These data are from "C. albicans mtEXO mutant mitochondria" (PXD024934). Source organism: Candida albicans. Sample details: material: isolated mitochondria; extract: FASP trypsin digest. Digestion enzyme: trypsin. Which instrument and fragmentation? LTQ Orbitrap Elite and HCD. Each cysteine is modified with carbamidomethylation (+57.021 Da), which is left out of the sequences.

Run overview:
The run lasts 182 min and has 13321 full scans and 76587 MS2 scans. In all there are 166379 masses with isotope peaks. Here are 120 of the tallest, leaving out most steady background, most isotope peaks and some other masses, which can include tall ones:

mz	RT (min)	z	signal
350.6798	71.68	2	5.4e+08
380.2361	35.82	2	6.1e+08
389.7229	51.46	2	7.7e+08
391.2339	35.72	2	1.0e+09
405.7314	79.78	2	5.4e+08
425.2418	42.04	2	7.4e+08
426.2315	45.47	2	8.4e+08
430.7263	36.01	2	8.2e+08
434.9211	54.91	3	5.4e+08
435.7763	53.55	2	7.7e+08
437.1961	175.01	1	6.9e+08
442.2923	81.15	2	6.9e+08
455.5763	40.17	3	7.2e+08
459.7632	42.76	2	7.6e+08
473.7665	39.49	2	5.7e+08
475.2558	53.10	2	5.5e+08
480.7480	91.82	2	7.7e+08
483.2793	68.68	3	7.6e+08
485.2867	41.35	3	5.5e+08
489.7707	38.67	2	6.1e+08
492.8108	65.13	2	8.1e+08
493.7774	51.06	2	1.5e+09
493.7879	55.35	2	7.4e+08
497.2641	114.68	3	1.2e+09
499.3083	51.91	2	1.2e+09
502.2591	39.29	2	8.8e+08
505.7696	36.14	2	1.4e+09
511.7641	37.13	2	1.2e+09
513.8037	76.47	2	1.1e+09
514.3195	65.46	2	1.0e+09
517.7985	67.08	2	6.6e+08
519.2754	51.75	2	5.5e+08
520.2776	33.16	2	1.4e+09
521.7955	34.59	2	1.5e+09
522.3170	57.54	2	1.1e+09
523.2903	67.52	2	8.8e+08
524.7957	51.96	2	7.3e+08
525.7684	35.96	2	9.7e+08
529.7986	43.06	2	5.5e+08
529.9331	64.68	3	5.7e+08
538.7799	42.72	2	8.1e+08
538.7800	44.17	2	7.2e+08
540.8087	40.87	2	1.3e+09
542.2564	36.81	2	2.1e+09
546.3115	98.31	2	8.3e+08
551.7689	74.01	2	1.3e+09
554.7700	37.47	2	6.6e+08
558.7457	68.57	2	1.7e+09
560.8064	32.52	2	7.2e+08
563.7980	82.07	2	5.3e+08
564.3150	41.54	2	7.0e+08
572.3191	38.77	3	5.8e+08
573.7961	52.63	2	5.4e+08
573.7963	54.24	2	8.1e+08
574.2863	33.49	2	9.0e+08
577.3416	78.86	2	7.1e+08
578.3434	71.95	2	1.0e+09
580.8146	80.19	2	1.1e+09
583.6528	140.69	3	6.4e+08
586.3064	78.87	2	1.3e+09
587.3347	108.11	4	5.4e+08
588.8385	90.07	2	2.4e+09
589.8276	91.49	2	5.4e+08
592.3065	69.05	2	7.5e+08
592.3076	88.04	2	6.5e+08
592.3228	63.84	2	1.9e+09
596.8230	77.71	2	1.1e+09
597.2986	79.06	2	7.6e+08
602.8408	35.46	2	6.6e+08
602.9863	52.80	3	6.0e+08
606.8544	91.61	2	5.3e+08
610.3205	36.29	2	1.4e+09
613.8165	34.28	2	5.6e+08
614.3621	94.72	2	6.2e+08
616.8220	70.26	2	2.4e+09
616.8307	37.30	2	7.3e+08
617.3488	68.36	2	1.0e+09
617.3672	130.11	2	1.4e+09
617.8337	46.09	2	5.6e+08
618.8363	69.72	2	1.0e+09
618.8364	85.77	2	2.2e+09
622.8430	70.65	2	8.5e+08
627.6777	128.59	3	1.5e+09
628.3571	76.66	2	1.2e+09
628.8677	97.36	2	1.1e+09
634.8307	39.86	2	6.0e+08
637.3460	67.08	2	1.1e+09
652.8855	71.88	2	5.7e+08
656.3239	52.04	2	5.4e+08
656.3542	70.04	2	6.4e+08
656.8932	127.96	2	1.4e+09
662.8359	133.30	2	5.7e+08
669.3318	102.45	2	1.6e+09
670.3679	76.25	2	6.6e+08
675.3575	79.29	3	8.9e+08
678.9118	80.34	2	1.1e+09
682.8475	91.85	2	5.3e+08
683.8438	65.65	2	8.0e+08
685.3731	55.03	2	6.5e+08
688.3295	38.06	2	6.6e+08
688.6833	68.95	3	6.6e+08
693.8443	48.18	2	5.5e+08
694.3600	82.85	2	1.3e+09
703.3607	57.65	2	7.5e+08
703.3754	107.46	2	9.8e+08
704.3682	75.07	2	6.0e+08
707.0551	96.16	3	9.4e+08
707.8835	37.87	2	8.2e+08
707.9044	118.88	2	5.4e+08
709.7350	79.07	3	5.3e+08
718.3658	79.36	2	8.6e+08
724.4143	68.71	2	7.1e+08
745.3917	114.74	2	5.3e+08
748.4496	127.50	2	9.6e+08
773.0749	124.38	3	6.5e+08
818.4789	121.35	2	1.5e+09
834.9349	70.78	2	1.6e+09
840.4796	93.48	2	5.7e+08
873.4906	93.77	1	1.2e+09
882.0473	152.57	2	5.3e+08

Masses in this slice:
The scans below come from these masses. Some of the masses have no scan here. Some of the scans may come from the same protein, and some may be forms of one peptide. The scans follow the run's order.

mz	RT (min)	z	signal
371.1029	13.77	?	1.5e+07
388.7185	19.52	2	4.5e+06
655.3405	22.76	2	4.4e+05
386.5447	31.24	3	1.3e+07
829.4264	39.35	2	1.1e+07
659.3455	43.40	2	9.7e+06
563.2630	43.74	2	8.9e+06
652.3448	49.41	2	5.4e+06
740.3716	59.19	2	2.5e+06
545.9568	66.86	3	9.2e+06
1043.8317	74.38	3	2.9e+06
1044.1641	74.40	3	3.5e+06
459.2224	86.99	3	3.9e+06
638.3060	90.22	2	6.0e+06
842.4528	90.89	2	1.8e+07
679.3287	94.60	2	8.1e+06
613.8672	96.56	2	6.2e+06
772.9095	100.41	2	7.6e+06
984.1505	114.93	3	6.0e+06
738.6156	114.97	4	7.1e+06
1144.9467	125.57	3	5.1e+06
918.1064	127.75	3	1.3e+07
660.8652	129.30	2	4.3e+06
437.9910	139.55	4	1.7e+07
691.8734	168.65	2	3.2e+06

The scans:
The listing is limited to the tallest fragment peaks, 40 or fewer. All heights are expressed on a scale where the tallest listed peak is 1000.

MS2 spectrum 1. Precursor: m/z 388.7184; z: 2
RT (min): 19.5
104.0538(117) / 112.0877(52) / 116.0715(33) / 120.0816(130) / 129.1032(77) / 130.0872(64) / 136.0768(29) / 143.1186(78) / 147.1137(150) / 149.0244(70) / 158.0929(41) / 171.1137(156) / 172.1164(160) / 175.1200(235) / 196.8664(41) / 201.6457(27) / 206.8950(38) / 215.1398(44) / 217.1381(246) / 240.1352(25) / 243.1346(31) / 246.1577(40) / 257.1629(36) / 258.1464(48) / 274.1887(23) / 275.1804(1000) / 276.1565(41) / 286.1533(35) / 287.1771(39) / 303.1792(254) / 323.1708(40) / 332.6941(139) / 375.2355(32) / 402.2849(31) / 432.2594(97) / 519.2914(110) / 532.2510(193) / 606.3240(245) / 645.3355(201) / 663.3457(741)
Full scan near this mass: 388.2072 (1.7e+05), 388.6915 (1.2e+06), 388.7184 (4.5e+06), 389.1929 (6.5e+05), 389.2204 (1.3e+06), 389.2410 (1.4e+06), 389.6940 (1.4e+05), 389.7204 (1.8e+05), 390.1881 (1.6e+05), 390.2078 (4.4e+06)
Explained peaks:
| m/z | ion |
|---|---|
| 175.1200 | y1 |
| 274.1887 | y2 |
| 375.2355 | y3 |
| 432.2594 | y4 |
| 519.2914 | y5 |
| 606.3240 | y6 |
| 663.3457 | y7 |
| 171.1137 | b2 |
| 258.1464 | b3 |
| 158.0929 | y1-NH3 |
| 257.1629 | y2-NH3 |
| 645.3355 | y7-H2O |
| 323.1708 | y7-H2O 2+ |
| 240.1352 | b3-H2O |
| 143.1186 | a2 |
| 112.0877 | immonium R-NH3 |
Rank 1: IGSSGTVR
Confidence in the match: 99%
From: Small ribosomal subunit protein uS7 (RPS5, Q5AG43)

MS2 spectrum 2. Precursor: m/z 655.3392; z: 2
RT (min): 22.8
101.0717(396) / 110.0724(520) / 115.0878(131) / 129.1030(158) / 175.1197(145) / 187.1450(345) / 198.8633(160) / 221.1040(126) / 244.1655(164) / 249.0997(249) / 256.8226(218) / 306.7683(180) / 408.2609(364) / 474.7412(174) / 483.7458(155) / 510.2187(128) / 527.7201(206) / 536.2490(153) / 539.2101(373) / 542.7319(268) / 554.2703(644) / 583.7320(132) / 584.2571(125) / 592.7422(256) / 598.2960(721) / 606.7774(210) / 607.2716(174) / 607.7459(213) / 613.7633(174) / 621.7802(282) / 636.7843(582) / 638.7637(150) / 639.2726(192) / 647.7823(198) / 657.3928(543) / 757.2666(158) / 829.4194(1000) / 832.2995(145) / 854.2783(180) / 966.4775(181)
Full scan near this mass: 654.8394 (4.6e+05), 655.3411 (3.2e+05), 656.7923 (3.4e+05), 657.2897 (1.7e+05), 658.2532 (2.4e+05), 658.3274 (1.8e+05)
Explained peaks:
| m/z | ion |
|---|---|
| 175.1197 | y1 |
| 829.4194 | y7 |
| 966.4775 | y8 |
| 483.7458 | y8 2+ |
| 474.7412 | y8-H2O 2+ |
| 187.1450 | a2 |
| 101.0717 | immonium Q |
| 110.0724 | immonium H |
Rank 1: TIQHPESQVNR at M+1
Confidence in the match: 50%
From: Target of rapamycin complex subunit LST8 (CAALFM_CR06090WA, Q59V90), if the peptide is right

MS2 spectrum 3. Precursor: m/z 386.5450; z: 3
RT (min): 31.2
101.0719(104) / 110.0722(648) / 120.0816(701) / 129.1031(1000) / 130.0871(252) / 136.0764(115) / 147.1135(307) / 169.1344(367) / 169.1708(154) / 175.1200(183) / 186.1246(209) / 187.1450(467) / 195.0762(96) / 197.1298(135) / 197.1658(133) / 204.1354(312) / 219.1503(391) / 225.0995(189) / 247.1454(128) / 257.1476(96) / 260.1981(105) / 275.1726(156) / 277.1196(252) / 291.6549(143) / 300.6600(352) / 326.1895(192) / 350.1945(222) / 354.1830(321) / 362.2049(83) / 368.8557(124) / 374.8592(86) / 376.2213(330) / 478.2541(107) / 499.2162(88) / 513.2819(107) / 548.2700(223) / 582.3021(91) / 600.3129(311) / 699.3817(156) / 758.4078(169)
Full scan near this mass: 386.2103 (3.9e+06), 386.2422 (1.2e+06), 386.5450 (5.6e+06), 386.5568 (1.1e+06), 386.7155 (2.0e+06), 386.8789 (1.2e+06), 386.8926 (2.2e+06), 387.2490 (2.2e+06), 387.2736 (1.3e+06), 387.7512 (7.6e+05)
Explained peaks:
| m/z | ion |
|---|---|
| 147.1135 | y1 |
| 204.1354 | y2 |
| 275.1726 | y3 |
| 376.2213 | y4 |
| 513.2819 | y5 |
| 600.3129 | y6 |
| 300.6600 | y6 2+ |
| 699.3817 | y7 |
| 350.1945 | y7 2+ |
| 129.1031 | y1-H2O |
| 130.0871 | y1-NH3 |
| 186.1246 | y2-H2O |
| 582.3021 | y6-H2O |
| 291.6549 | y6-H2O 2+ |
| 195.0762 | b2-NH3 |
| 169.1344 | int(PV-CO) |
| 197.1298 | int(PV) |
| 219.1503 | int(VF-CO) |
| 225.0995 | int(SH) |
| 247.1454 | int(VF) |
| 110.0722 | immonium H |
| 120.0816 | immonium F |
Rank 1: NPVFVSHTAGK at M+1
Confidence in the match: 99%
From: Small ribosomal subunit protein uS7 (RPS5, Q5AG43)

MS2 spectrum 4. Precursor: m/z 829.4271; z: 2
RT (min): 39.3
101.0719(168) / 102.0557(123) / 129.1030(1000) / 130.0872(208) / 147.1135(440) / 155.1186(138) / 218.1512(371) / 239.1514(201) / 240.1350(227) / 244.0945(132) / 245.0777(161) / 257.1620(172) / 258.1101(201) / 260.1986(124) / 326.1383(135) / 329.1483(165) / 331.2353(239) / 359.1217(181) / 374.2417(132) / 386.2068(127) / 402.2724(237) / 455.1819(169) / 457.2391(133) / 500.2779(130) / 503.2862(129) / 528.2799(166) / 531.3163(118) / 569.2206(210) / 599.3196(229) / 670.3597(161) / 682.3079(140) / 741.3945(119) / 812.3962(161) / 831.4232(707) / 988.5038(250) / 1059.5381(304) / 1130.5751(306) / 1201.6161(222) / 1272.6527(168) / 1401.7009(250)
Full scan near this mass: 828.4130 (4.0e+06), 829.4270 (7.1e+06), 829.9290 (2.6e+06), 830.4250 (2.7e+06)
Explained peaks:
| m/z | ion |
|---|---|
| 147.1135 | y1 |
| 218.1512 | y2 |
| 331.2353 | y3 |
| 402.2724 | y4 |
| 531.3163 | y5 |
| 988.5038 | y9 |
| 1059.5381 | y10 |
| 1130.5751 | y11 |
| 1201.6161 | y12 |
| 1272.6527 | y13 |
| 1401.7009 | y14 |
| 257.1620 | b2 |
| 386.2068 | b3 |
| 457.2391 | b4 |
| 528.2799 | b5 |
| 599.3196 | b6 |
| 670.3597 | b7 |
| 741.3945 | b8 |
| 129.1030 | y1-H2O |
| 130.0872 | y1-NH3 |
| 239.1514 | b2-H2O |
| 240.1350 | b2-NH3 |
| 258.1101 | int(QE) |
| 329.1483 | int(QEA) |
| 101.0719 | immonium Q |
| 102.0557 | immonium E |
Rank 1: KQEAAAAAEQEEALAK
Confidence in the match: 99%
From: V-type proton ATPase subunit D (VMA8, P87220)

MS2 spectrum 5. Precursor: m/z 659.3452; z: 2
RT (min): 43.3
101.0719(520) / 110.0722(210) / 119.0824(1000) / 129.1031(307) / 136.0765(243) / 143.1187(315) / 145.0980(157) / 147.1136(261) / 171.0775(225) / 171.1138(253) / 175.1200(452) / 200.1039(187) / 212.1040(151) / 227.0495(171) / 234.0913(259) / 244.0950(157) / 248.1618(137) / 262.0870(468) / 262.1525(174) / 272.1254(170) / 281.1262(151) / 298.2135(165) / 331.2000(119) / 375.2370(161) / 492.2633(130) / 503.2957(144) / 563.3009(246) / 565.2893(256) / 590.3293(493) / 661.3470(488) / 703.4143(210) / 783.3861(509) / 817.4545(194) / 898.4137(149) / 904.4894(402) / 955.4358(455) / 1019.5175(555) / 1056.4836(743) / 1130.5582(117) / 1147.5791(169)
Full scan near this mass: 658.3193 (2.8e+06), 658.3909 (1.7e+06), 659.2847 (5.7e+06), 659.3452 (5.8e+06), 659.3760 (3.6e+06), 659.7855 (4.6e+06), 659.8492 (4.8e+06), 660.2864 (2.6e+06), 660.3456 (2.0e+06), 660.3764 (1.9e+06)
Explained peaks:
| m/z | ion |
|---|---|
| 175.1200 | y1 |
| 375.2370 | y3 |
| 503.2957 | y4 |
| 590.3293 | y5 |
| 703.4143 | y6 |
| 817.4545 | y7 |
| 904.4894 | y8 |
| 1019.5175 | y9 |
| 1147.5791 | y10 |
| 171.1138 | b2 |
| 1130.5582 | y10-NH3 |
| 565.2893 | y10-H2O 2+ |
| 143.1187 | a2 |
| 101.0719 | immonium Q |
Rank 1: VAQDSNLSQSLR
Confidence in the match: 99%
From: Nucleoporin Nup120/160 beta-propeller domain-containing protein (CAALFM_C401660WA, A0A1D8PLF7)

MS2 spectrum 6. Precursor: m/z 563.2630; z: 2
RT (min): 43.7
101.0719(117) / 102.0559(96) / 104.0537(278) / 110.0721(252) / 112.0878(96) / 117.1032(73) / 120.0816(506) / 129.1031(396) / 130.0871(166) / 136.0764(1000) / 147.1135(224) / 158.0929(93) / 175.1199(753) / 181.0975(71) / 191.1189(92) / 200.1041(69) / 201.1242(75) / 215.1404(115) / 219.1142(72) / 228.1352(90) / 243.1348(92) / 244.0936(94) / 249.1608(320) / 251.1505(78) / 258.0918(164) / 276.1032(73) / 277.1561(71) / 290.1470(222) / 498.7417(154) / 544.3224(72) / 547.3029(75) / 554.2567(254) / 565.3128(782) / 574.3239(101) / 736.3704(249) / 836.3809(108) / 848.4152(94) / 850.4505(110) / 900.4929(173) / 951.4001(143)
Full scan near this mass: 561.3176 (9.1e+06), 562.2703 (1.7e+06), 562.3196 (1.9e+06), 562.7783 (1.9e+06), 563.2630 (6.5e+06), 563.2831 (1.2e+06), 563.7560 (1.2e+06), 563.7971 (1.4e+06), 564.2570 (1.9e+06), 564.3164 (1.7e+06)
Explained peaks: no ion series assigned
Rank 1: unassigned

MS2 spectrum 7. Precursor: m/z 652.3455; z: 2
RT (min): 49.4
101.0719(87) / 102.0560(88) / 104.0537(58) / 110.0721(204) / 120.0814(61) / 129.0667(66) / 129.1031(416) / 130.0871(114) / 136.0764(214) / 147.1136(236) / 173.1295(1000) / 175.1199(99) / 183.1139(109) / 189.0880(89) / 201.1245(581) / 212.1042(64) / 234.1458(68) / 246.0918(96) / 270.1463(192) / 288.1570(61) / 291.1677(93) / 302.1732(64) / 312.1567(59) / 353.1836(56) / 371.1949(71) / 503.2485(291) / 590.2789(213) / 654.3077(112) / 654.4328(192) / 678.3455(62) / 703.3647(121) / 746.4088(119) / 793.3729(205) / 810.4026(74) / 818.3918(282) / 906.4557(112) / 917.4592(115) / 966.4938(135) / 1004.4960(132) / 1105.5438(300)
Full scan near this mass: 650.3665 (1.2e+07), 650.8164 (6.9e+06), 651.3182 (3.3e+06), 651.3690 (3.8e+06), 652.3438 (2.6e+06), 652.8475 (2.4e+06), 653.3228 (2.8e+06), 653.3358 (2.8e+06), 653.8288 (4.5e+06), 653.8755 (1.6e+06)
Explained peaks:
| m/z | ion |
|---|---|
| 147.1136 | y1 |
| 234.1458 | y2 |
| 746.4088 | y7 |
| 201.1245 | b2 |
| 129.1031 | y1-H2O |
| 130.0871 | y1-NH3 |
| 183.1139 | b2-H2O |
| 312.1567 | b3-H2O |
| 173.1295 | a2 |
| 302.1732 | a3 |
| 102.0560 | immonium E |
Rank 1: ISEVEPNLSTSK
Confidence in the match: 90%
From: Golgi SNAP receptor complex member 1 (CAALFM_C701740CA, Q5AGY7)

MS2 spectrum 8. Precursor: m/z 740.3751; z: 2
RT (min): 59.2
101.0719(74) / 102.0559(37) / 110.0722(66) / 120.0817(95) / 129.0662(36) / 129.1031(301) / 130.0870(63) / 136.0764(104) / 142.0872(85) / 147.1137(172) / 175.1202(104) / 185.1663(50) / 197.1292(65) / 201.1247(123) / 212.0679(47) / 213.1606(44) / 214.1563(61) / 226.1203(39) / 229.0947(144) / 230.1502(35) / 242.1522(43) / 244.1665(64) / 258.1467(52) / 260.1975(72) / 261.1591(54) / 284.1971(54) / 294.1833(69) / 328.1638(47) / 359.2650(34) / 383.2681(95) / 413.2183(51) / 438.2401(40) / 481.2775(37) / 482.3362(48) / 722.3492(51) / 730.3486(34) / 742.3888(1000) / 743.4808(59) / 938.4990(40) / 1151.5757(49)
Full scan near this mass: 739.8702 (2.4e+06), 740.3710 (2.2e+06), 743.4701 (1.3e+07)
Explained peaks:
| m/z | ion |
|---|---|
| 147.1137 | y1 |
| 261.1591 | y2 |
| 722.3492 | y6 |
| 1151.5757 | y10 |
| 229.0947 | b2 |
| 328.1638 | b3 |
| 129.1031 | y1-H2O |
| 130.0870 | y1-NH3 |
| 212.0679 | b2-NH3 |
| 101.0719 | immonium Q |
| 120.0817 | immonium F |
Rank 1: NNVTSLQFQADNK at M+1
Confidence in the match: 80%
From: Target of rapamycin complex subunit LST8 (CAALFM_CR06090WA, Q59V90), if the peptide is right

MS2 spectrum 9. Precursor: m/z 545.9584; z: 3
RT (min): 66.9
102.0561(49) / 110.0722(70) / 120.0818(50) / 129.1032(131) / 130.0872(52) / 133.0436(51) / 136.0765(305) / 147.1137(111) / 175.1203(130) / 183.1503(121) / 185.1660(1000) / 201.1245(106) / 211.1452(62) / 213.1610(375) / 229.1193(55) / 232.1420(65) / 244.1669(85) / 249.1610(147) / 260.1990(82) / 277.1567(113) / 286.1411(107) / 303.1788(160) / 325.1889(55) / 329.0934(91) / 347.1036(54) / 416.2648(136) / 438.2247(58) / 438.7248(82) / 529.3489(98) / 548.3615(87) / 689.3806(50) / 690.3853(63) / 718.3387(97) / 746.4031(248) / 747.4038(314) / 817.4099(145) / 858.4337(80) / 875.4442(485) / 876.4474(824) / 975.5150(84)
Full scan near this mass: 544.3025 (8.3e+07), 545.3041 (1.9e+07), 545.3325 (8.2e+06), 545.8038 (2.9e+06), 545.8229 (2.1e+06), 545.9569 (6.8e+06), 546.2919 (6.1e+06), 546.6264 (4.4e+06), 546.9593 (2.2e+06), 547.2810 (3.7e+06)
Explained peaks:
| m/z | ion |
|---|---|
| 147.1137 | y1 |
| 244.1669 | y2 |
| 211.1452 | b2 |
| 129.1032 | y1-H2O |
| 130.0872 | y1-NH3 |
| 183.1503 | a2 |
| 110.0722 | immonium H |
| 136.0765 | immonium Y |
Rank 1: LPLNYPTIDNHNPK
Confidence in the match: 60%
From: Nucleoporin Nup120/160 beta-propeller domain-containing protein (CAALFM_C401660WA, A0A1D8PLF7), if the peptide is right

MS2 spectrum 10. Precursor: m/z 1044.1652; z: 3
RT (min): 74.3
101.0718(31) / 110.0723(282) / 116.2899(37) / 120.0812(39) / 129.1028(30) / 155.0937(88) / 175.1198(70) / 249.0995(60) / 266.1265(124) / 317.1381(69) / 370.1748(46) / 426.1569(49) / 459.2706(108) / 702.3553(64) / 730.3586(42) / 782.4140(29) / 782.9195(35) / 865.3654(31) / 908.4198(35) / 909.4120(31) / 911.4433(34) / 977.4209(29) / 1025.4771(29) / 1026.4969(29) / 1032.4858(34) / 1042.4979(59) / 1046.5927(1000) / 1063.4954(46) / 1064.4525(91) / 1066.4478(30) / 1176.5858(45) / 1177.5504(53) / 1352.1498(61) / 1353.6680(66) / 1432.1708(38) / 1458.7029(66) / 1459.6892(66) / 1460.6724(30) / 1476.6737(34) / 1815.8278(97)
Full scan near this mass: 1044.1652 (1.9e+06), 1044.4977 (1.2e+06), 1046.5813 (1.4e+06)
Explained peaks:
| m/z | ion |
|---|---|
| 175.1198 | y1 |
| 459.2706 | y4 |
| 702.3553 | y6 |
| 977.4209 | y8 |
| 1064.4525 | y9 |
| 1476.6737 | y13 |
| 1815.8278 | y16 |
| 908.4198 | y16 2+ |
| 1352.1498 | y24 2+ |
| 1432.1708 | y25 2+ |
| 266.1265 | b2 |
| 426.1569 | b3 |
| 865.3654 | b7 |
| 1063.4954 | b9 |
| 1176.5858 | b10 |
| 249.0995 | b2-NH3 |
| 101.0718 | immonium Q |
| 110.0723 | immonium H |
Rank 1: HQCPVNEVVIHPNQGELISCDQDGNIR at M+2
Confidence in the match: 90%
From: Target of rapamycin complex subunit LST8 (CAALFM_CR06090WA, Q59V90)

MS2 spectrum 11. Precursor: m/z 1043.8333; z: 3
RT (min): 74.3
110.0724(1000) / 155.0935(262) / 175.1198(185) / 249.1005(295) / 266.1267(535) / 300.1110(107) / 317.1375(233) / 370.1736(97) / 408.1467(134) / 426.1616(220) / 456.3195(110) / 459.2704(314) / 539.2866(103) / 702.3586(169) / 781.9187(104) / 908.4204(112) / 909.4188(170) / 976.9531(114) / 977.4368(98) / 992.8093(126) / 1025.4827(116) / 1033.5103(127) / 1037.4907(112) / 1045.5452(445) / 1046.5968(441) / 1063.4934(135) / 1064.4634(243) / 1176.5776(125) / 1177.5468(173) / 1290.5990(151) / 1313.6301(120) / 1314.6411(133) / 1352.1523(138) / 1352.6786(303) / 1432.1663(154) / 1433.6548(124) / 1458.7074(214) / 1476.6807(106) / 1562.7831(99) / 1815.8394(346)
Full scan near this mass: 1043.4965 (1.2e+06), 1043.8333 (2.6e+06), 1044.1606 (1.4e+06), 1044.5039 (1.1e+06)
Explained peaks:
| m/z | ion |
|---|---|
| 175.1198 | y1 |
| 459.2704 | y4 |
| 702.3586 | y6 |
| 1064.4634 | y9 |
| 1177.5468 | y10 |
| 1290.5990 | y11 |
| 1476.6807 | y13 |
| 1815.8394 | y16 |
| 908.4204 | y16 2+ |
| 976.9531 | y17 2+ |
| 1033.5103 | y18 2+ |
| 1352.1523 | y24 2+ |
| 1432.1663 | y25 2+ |
| 266.1267 | b2 |
| 426.1616 | b3 |
| 1063.4934 | b9 |
| 1176.5776 | b10 |
| 1313.6301 | b11 |
| 249.1005 | b2-NH3 |
| 408.1467 | b3-H2O |
| 1037.4907 | parent-H2O 3+ |
| 539.2866 | int(PVNEV) |
| 110.0724 | immonium H |
| 1314.6411 | b11 isotope |
Rank 1: HQCPVNEVVIHPNQGELISCDQDGNIR at M+1
Confidence in the match: 90%
From: Target of rapamycin complex subunit LST8 (CAALFM_CR06090WA, Q59V90)

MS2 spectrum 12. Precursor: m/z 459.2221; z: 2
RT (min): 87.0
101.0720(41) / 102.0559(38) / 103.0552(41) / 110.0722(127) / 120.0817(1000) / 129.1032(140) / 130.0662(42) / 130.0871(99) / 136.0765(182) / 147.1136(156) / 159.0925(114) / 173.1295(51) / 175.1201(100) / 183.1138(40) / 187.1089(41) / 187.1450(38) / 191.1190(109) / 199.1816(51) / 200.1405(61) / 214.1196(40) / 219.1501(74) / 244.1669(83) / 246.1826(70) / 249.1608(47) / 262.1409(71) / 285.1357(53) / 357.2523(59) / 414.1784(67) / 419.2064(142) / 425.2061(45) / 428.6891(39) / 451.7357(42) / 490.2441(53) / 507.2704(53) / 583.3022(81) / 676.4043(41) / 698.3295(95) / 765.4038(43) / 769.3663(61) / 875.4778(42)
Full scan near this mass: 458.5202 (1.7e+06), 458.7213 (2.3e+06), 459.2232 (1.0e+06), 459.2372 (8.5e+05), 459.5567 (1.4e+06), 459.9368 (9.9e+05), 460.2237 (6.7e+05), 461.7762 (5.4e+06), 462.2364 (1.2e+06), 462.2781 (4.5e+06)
Explained peaks:
| m/z | ion |
|---|---|
| 175.1201 | y1 |
| 583.3022 | y4 |
| 698.3295 | y5 |
| 769.3663 | y6 |
| 419.2064 | y3-NH3 |
| 191.1190 | a2 |
| 120.0817 | immonium F |
Rank 1: FADFFNR at M+1
Confidence in the match: 98%
From: protein-tyrosine-phosphatase (PTP3, A0A1D8PU75)

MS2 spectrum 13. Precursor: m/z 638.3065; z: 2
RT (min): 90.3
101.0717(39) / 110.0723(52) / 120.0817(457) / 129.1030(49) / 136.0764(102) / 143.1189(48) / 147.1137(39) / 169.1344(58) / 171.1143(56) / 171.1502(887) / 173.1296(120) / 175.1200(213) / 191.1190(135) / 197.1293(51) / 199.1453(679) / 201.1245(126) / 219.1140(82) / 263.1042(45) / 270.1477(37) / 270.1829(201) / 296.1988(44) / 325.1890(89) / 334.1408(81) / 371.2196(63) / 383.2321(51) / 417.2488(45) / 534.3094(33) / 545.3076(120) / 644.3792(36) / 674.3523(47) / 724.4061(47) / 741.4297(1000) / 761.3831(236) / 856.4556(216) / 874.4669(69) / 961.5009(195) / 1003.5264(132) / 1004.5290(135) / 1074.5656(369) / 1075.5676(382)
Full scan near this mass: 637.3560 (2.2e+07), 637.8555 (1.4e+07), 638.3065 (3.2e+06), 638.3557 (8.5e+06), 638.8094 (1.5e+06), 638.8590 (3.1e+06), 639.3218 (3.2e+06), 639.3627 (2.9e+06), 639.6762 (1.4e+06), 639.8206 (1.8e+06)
Explained peaks:
| m/z | ion |
|---|---|
| 147.1137 | y1 |
| 129.1030 | y1-H2O |
| 101.0717 | immonium Q |
| 120.0817 | immonium F |
Rank 1: SAFFESFANQK
Confidence in the match: 60%
From: Nucleoporin Nup120/160 beta-propeller domain-containing protein (CAALFM_C401660WA, A0A1D8PLF7), if the peptide is right
Another precursor seems to contribute: VVAFDPVQIER, charge 2, m/z 636.85; its peaks: y1 175.1200, b2 199.1453, b3 270.1829, b4 417.2488, y4 545.3076, y6 741.4297, b8 856.4556, y8 1003.5264

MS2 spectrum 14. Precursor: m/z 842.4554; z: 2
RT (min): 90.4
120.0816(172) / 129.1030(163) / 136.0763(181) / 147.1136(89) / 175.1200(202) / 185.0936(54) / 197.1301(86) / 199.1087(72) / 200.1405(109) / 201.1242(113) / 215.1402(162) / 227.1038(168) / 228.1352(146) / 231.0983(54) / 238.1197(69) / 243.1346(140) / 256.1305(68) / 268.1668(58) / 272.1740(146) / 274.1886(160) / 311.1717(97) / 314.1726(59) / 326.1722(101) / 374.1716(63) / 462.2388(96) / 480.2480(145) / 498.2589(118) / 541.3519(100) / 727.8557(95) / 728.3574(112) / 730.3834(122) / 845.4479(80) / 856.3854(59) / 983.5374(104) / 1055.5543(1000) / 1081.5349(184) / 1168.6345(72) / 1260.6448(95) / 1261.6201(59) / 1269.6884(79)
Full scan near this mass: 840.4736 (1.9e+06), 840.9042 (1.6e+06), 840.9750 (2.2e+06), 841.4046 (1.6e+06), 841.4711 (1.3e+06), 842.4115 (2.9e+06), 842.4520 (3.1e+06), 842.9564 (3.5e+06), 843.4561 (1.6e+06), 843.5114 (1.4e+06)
Explained peaks:
| m/z | ion |
|---|---|
| 175.1200 | y1 |
| 730.3834 | y6 |
| 1055.5543 | y9 |
| 1168.6345 | y10 |
| 1269.6884 | y11 |
| 243.1346 | b2 |
| 314.1726 | b3 |
| 498.2589 | b5-H2O |
| 215.1402 | a2 |
| 326.1722 | int(PLD) |
Rank 1: ELATTIPLDVQEAQR
Confidence in the match: 99%
From: Small ribosomal subunit protein uS7 (RPS5, Q5AG43)

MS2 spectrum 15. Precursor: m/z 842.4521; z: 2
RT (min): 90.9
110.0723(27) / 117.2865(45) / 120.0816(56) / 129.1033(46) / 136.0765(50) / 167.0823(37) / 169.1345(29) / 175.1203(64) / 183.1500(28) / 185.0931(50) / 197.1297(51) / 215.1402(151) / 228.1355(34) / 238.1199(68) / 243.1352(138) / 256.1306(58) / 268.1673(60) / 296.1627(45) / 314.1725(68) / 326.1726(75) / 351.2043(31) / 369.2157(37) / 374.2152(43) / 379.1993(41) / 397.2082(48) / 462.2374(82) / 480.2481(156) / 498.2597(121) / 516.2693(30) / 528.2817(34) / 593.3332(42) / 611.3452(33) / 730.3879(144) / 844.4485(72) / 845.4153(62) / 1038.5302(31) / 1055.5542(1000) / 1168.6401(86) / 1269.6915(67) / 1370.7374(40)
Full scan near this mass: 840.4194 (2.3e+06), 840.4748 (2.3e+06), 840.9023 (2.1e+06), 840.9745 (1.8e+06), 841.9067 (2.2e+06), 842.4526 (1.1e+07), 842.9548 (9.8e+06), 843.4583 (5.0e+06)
Same precursor as scan 14. Recurring here: that scan's b2, b3, y1, y6, y9, y10 and y11.
Explained peaks:
| m/z | ion |
|---|---|
| 175.1203 | y1 |
| 374.2152 | y3 |
| 730.3879 | y6 |
| 845.4153 | y7 |
| 1055.5542 | y9 |
| 528.2817 | y9 2+ |
| 1168.6401 | y10 |
| 1269.6915 | y11 |
| 1370.7374 | y12 |
| 243.1352 | b2 |
| 314.1725 | b3 |
| 516.2693 | b5 |
| 1038.5302 | y9-NH3 |
| 296.1627 | b3-H2O |
| 397.2082 | b4-H2O |
| 498.2597 | b5-H2O |
| 611.3452 | b6-H2O |
| 215.1402 | a2 |
| 228.1355 | int(VQ) |
| 326.1726 | int(PLD) |
Rank 1: ELATTIPLDVQEAQR
Confidence in the match: 99%
From: Small ribosomal subunit protein uS7 (RPS5, Q5AG43)

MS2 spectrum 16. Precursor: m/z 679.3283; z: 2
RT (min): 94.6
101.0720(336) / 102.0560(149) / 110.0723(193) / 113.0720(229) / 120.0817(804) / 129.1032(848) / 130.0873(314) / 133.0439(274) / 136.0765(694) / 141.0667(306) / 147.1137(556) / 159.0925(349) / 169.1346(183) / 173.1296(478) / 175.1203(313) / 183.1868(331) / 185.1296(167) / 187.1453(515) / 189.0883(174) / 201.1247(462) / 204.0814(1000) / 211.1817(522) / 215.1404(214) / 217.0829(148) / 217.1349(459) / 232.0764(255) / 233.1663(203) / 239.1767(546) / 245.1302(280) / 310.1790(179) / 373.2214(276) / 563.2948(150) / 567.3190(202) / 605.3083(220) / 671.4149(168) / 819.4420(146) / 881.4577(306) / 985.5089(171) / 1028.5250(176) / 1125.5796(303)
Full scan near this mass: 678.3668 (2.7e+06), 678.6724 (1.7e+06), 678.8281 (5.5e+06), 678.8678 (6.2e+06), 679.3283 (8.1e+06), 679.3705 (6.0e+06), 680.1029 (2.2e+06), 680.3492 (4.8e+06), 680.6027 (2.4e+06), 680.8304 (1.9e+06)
Explained peaks:
| m/z | ion |
|---|---|
| 147.1137 | y1 |
| 310.1790 | y2 |
| 567.3190 | y5 |
| 881.4577 | y7 |
| 1028.5250 | y8 |
| 1125.5796 | y9 |
| 563.2948 | y9 2+ |
| 232.0764 | b2 |
| 129.1032 | y1-H2O |
| 130.0873 | y1-NH3 |
| 133.0439 | a1 |
| 204.0814 | a2 |
| 217.1349 | int(PF-CO) |
| 245.1302 | int(PF) |
| 101.0720 | immonium Q |
| 120.0817 | immonium F |
| 136.0765 | immonium Y |
| 159.0925 | immonium W |
Rank 1: CAPFWQSGIYK at M+1
Confidence in the match: 99%
From: protein-tyrosine-phosphatase (PTP3, A0A1D8PU75)

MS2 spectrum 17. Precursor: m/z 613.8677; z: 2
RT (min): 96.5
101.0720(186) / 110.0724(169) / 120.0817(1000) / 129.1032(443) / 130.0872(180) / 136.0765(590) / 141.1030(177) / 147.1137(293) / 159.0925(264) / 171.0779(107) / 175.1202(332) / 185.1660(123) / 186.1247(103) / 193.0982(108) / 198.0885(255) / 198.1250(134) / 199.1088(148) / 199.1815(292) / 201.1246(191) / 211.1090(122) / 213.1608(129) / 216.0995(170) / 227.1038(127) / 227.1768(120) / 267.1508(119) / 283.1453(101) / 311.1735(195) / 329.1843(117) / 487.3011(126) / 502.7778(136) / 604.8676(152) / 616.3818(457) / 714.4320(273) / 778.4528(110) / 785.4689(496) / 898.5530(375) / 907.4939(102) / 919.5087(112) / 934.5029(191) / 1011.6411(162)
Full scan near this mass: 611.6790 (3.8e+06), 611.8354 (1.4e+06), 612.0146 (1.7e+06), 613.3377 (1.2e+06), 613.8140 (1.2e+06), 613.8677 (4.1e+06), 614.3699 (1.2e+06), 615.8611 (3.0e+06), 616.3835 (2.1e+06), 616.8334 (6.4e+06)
Explained peaks:
| m/z | ion |
|---|---|
| 175.1202 | y1 |
| 487.3011 | y4 |
| 714.4320 | y6 |
| 785.4689 | y7 |
| 898.5530 | y8 |
| 1011.6411 | y9 |
| 216.0995 | b2 |
| 329.1843 | b3 |
| 198.0885 | b2-H2O |
| 311.1735 | b3-H2O |
| 101.0720 | a1 |
| 604.8676 | parent-H2O 2+ |
Rank 1: QSILANIQLAR
Confidence in the match: 99%
From: protein-tyrosine-phosphatase (PTP3, A0A1D8PU75)

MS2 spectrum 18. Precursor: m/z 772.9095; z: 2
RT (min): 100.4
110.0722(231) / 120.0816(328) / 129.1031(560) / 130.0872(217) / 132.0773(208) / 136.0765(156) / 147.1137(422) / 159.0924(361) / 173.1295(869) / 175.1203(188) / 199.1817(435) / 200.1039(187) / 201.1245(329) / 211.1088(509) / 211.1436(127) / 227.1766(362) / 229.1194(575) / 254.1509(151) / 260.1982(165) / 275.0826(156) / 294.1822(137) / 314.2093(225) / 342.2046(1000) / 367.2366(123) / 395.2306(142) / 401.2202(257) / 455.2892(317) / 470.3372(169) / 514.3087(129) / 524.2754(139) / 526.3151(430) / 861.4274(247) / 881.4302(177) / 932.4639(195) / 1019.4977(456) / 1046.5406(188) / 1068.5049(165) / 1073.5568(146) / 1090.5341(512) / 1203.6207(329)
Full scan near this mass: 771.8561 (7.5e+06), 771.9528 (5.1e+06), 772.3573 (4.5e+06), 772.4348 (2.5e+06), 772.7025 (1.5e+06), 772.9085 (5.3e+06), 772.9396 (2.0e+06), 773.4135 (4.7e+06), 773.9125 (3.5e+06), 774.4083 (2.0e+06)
Explained peaks:
| m/z | ion |
|---|---|
| 175.1203 | y1 |
| 526.3151 | y4 |
| 861.4274 | y7 |
| 932.4639 | y8 |
| 1090.5341 | y10 |
| 1203.6207 | y11 |
| 229.1194 | b2 |
| 342.2046 | b3 |
| 455.2892 | b4 |
| 211.1088 | b2-H2O |
| 201.1245 | a2 |
| 314.2093 | a3 |
| 199.1817 | int(IL-CO) |
| 227.1766 | int(IL) |
| 110.0722 | immonium H |
| 136.0765 | immonium Y |
Rank 1: (+42.01)-SVILASAGYDHTIR
Confidence in the match: 99%
From: Target of rapamycin complex subunit LST8 (CAALFM_CR06090WA, Q59V90)

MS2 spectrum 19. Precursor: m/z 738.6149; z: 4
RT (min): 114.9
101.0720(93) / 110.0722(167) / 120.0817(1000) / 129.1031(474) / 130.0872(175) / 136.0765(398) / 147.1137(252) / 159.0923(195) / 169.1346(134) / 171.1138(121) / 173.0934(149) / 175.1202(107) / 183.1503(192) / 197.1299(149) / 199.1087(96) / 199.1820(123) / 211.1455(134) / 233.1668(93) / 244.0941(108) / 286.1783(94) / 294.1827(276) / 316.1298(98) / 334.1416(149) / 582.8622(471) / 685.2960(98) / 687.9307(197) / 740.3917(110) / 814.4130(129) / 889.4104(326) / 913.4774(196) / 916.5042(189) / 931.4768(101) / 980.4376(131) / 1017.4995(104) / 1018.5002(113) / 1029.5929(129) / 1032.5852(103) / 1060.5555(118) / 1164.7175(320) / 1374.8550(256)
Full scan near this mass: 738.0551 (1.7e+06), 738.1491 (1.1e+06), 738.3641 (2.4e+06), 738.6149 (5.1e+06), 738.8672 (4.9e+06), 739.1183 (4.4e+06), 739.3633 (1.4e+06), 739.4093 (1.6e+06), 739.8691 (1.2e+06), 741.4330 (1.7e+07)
Explained peaks:
| m/z | ion |
|---|---|
| 147.1137 | y1 |
| 294.1827 | y2 |
| 980.4376 | y8 |
| 889.4104 | y15 2+ |
| 814.4130 | b8 |
| 913.4774 | b9 |
| 1060.5555 | b10 |
| 129.1031 | y1-H2O |
| 130.0872 | y1-NH3 |
| 685.2960 | int(PTFDSH) |
| 101.0720 | immonium Q |
| 110.0722 | immonium H |
| 120.0817 | immonium F |
Rank 1: AKQENVSGVFLPTFDSHINEDVNDFK at M+1
Confidence in the match: 90%
From: V-type proton ATPase subunit D (VMA8, P87220)

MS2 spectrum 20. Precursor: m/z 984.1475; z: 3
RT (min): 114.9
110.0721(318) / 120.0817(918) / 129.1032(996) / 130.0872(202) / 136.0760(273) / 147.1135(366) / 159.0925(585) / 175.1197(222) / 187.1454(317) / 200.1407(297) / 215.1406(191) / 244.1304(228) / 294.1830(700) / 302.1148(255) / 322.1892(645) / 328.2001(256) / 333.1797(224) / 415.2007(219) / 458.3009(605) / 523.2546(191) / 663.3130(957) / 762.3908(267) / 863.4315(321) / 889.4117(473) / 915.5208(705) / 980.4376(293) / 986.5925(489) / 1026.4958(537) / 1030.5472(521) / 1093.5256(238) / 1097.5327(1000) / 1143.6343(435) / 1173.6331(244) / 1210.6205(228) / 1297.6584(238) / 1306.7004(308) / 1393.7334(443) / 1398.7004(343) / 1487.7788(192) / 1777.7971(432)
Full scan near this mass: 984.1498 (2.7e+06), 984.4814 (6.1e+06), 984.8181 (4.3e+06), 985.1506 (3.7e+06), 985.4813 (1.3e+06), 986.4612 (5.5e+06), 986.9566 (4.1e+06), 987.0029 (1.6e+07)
Explained peaks:
| m/z | ion |
|---|---|
| 147.1135 | y1 |
| 294.1830 | y2 |
| 523.2546 | y4 |
| 980.4376 | y8 |
| 1093.5256 | y9 |
| 889.4117 | y15 2+ |
| 1097.5327 | y19 2+ |
| 200.1407 | b2 |
| 328.2001 | b3 |
| 1173.6331 | b11 |
| 129.1032 | y1-H2O |
| 130.0872 | y1-NH3 |
| 244.1304 | int(VSG) |
| 110.0721 | immonium H |
| 120.0817 | immonium F |
Rank 1: AKQENVSGVFLPTFDSHINEDVNDFK
Confidence in the match: 90%
From: V-type proton ATPase subunit D (VMA8, P87220)

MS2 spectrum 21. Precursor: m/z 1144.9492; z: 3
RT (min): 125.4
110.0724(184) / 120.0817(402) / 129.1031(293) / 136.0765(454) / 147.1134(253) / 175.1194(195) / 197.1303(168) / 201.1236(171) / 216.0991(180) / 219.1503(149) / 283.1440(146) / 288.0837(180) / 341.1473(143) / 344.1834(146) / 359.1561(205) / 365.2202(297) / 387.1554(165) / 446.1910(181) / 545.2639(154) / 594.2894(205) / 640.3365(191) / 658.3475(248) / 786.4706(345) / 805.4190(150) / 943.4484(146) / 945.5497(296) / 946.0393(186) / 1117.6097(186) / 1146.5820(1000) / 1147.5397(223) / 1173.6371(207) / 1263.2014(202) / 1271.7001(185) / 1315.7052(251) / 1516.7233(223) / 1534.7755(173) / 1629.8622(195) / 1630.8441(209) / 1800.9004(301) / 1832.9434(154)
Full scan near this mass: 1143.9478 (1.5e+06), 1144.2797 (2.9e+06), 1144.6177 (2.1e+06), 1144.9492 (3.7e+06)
Explained peaks: no ion series assigned
Rank 1: unidentified

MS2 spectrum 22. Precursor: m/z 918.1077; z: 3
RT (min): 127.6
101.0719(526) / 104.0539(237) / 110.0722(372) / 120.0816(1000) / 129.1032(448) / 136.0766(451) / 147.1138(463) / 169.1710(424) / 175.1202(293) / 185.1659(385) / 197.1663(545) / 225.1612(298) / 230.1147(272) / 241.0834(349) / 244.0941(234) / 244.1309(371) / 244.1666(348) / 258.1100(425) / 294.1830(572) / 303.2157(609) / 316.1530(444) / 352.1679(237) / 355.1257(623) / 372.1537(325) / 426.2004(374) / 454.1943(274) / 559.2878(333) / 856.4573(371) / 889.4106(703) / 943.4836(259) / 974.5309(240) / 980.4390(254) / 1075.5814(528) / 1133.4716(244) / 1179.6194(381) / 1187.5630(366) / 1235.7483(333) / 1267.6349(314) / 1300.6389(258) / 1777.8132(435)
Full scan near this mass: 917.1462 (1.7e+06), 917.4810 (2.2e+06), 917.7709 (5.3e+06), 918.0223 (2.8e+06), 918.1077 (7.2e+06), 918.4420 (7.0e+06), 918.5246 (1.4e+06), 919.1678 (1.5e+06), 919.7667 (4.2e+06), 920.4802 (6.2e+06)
Explained peaks:
| m/z | ion |
|---|---|
| 147.1138 | y1 |
| 294.1830 | y2 |
| 980.4390 | y8 |
| 1777.8132 | y15 |
| 889.4106 | y15 2+ |
| 258.1100 | b2 |
| 372.1537 | b3 |
| 129.1032 | y1-H2O |
| 241.0834 | b2-NH3 |
| 355.1257 | b3-NH3 |
| 454.1943 | b4-NH3 |
| 101.0719 | a1 |
| 230.1147 | a2 |
| 244.0941 | int(EN) |
| 244.1309 | int(VSG) |
| 110.0722 | immonium H |
| 120.0816 | immonium F |
Rank 1: QENVSGVFLPTFDSHINEDVNDFK at M+1
Confidence in the match: 90%
From: V-type proton ATPase subunit D (VMA8, P87220)

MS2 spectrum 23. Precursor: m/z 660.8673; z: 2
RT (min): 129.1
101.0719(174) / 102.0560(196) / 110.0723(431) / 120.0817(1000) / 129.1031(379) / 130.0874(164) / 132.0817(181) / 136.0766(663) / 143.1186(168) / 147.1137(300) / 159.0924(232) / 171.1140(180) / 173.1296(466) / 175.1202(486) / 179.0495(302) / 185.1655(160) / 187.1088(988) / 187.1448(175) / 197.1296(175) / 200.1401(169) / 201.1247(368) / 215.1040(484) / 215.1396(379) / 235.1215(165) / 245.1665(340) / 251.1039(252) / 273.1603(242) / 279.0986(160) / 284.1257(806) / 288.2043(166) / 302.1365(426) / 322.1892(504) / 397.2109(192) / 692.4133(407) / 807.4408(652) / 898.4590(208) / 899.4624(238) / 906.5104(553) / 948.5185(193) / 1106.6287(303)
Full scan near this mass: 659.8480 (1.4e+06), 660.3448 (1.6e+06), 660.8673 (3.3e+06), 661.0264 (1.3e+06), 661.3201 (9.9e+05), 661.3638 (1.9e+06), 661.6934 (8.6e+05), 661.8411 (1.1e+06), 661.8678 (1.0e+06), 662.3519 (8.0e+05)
Explained peaks:
| m/z | ion |
|---|---|
| 175.1202 | y1 |
| 288.2043 | y2 |
| 692.4133 | y5 |
| 807.4408 | y6 |
| 906.5104 | y7 |
| 1106.6287 | y9 |
| 215.1040 | b2 |
| 302.1365 | b3 |
| 284.1257 | b3-H2O |
| 397.2109 | b4-H2O |
| 187.1088 | a2 |
| 173.1296 | int(SL-CO) |
| 201.1247 | int(SL) |
| 251.1039 | int(DY-CO) |
| 279.0986 | int(DY) |
| 101.0719 | immonium Q |
| 136.0766 | immonium Y |
Rank 1: DVSLVDYIQIR
Confidence in the match: 99%
From: Small ribosomal subunit protein uS7 (RPS5, Q5AG43)

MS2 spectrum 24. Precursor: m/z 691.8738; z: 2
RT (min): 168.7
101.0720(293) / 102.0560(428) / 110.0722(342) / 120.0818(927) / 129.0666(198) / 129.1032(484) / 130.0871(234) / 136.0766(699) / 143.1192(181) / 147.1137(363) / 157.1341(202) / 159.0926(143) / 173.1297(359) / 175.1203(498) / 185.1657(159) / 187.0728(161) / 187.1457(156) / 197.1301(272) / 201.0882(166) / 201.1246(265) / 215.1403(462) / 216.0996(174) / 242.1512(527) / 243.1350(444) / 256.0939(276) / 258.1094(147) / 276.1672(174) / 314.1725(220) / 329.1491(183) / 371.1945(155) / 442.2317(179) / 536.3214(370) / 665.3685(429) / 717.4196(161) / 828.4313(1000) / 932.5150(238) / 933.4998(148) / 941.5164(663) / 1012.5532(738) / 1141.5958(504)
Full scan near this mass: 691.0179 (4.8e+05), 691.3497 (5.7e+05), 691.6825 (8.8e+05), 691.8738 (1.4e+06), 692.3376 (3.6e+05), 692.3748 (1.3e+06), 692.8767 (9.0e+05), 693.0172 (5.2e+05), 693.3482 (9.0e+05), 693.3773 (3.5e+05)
Explained peaks:
| m/z | ion |
|---|---|
| 175.1203 | y1 |
| 276.1672 | y2 |
| 536.3214 | y4 |
| 665.3685 | y5 |
| 828.4313 | y6 |
| 941.5164 | y7 |
| 1012.5532 | y8 |
| 1141.5958 | y9 |
| 129.0666 | b2 |
| 242.1512 | b3 |
| 371.1945 | b4 |
| 442.2317 | b5 |
| 101.0720 | a2 |
| 187.1457 | int(IT-CO) |
| 197.1301 | int(IT-H2O) |
| 201.0882 | int(EA) |
| 215.1403 | int(IT) |
| 243.1350 | int(IE) |
| 314.1725 | int(AIE) |
| 102.0560 | immonium E |
| 120.0818 | immonium F |
| 136.0766 | immonium Y |
Rank 1: GAIEALYEFITR
Confidence in the match: 99%
From: Nucleoporin Nup120/160 beta-propeller domain-containing protein (CAALFM_C401660WA, A0A1D8PLF7)

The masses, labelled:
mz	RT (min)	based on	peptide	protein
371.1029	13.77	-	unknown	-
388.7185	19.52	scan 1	IGSSGTVR	RPS5
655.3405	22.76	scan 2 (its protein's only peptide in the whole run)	TIQHPESQVNR at M+1 (uncertain)	Target of rapamycin complex subunit LST8 (Q59V90), if the peptide is right (rests on one peptide)
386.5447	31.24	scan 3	NPVFVSHTAGK at M+1	RPS5
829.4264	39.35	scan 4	KQEAAAAAEQEEALAK	VMA8
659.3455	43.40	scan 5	VAQDSNLSQSLR	Nucleoporin Nup120/160 beta-propeller domain-containing protein (A0A1D8PLF7)
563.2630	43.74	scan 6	unknown	-
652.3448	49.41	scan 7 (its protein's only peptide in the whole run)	ISEVEPNLSTSK	Golgi SNAP receptor complex member 1 (Q5AGY7) (rests on one peptide)
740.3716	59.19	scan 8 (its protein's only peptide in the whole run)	NNVTSLQFQADNK at M+1 (uncertain)	Target of rapamycin complex subunit LST8 (Q59V90), if the peptide is right (rests on one peptide)
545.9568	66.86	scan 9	LPLNYPTIDNHNPK (uncertain)	Nucleoporin Nup120/160 beta-propeller domain-containing protein (A0A1D8PLF7), if the peptide is right
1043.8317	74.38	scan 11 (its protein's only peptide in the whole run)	HQCPVNEVVIHPNQGELISCDQDGNIR at M+1	Target of rapamycin complex subunit LST8 (Q59V90) (rests on one peptide)
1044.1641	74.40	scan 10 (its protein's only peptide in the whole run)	HQCPVNEVVIHPNQGELISCDQDGNIR at M+2	Target of rapamycin complex subunit LST8 (Q59V90) (rests on one peptide)
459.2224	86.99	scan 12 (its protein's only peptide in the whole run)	FADFFNR at M+1	PTP3 (rests on one peptide)
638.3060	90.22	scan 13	SAFFESFANQK (uncertain)	Nucleoporin Nup120/160 beta-propeller domain-containing protein (A0A1D8PLF7), if the peptide is right
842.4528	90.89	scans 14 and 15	ELATTIPLDVQEAQR	RPS5
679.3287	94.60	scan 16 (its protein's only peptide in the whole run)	CAPFWQSGIYK at M+1	PTP3 (rests on one peptide)
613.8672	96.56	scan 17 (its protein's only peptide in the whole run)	QSILANIQLAR	PTP3 (rests on one peptide)
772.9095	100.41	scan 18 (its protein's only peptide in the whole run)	(+42.01)-SVILASAGYDHTIR	Target of rapamycin complex subunit LST8 (Q59V90) (rests on one peptide)
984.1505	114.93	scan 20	AKQENVSGVFLPTFDSHINEDVNDFK	VMA8
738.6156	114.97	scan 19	AKQENVSGVFLPTFDSHINEDVNDFK at M+1	VMA8
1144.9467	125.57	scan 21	unknown	-
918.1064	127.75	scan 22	QENVSGVFLPTFDSHINEDVNDFK at M+1	VMA8
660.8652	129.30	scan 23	DVSLVDYIQIR	RPS5
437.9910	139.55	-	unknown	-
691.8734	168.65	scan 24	GAIEALYEFITR	Nucleoporin Nup120/160 beta-propeller domain-containing protein (A0A1D8PLF7)

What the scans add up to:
- Scans 1, 3, 14, 15 and 23: 4 peptides of Small ribosomal subunit protein uS7 (RPS5, Q5AG43). These scans cover residues 24-38, 55-76 and 149-156 of its 225 residues.
- Scans 4, 19, 20 and 22: 3 peptides of V-type proton ATPase subunit D (VMA8, P87220). These scans cover residues 98-123 and 212-227 of its 267 residues.
- Scans 5 and 24: 2 peptides of Nucleoporin Nup120/160 beta-propeller domain-containing protein (CAALFM_C401660WA, A0A1D8PLF7). These scans cover residues 979-990 and 1021-1032 of its 1114 residues. Scans 9 and 13 may belong here too.
- Scans 10, 11 and 18: 2 peptides of Target of rapamycin complex subunit LST8 (CAALFM_CR06090WA, Q59V90). These scans cover residues 2-15 and 140-166 of its 328 residues. Scans 2 and 8 may belong here too.
- Scans 12, 16 and 17: 3 peptides of protein-tyrosine-phosphatase (PTP3, A0A1D8PU75). These scans cover residues 331-337, 720-730 and 814-824 of its 922 residues.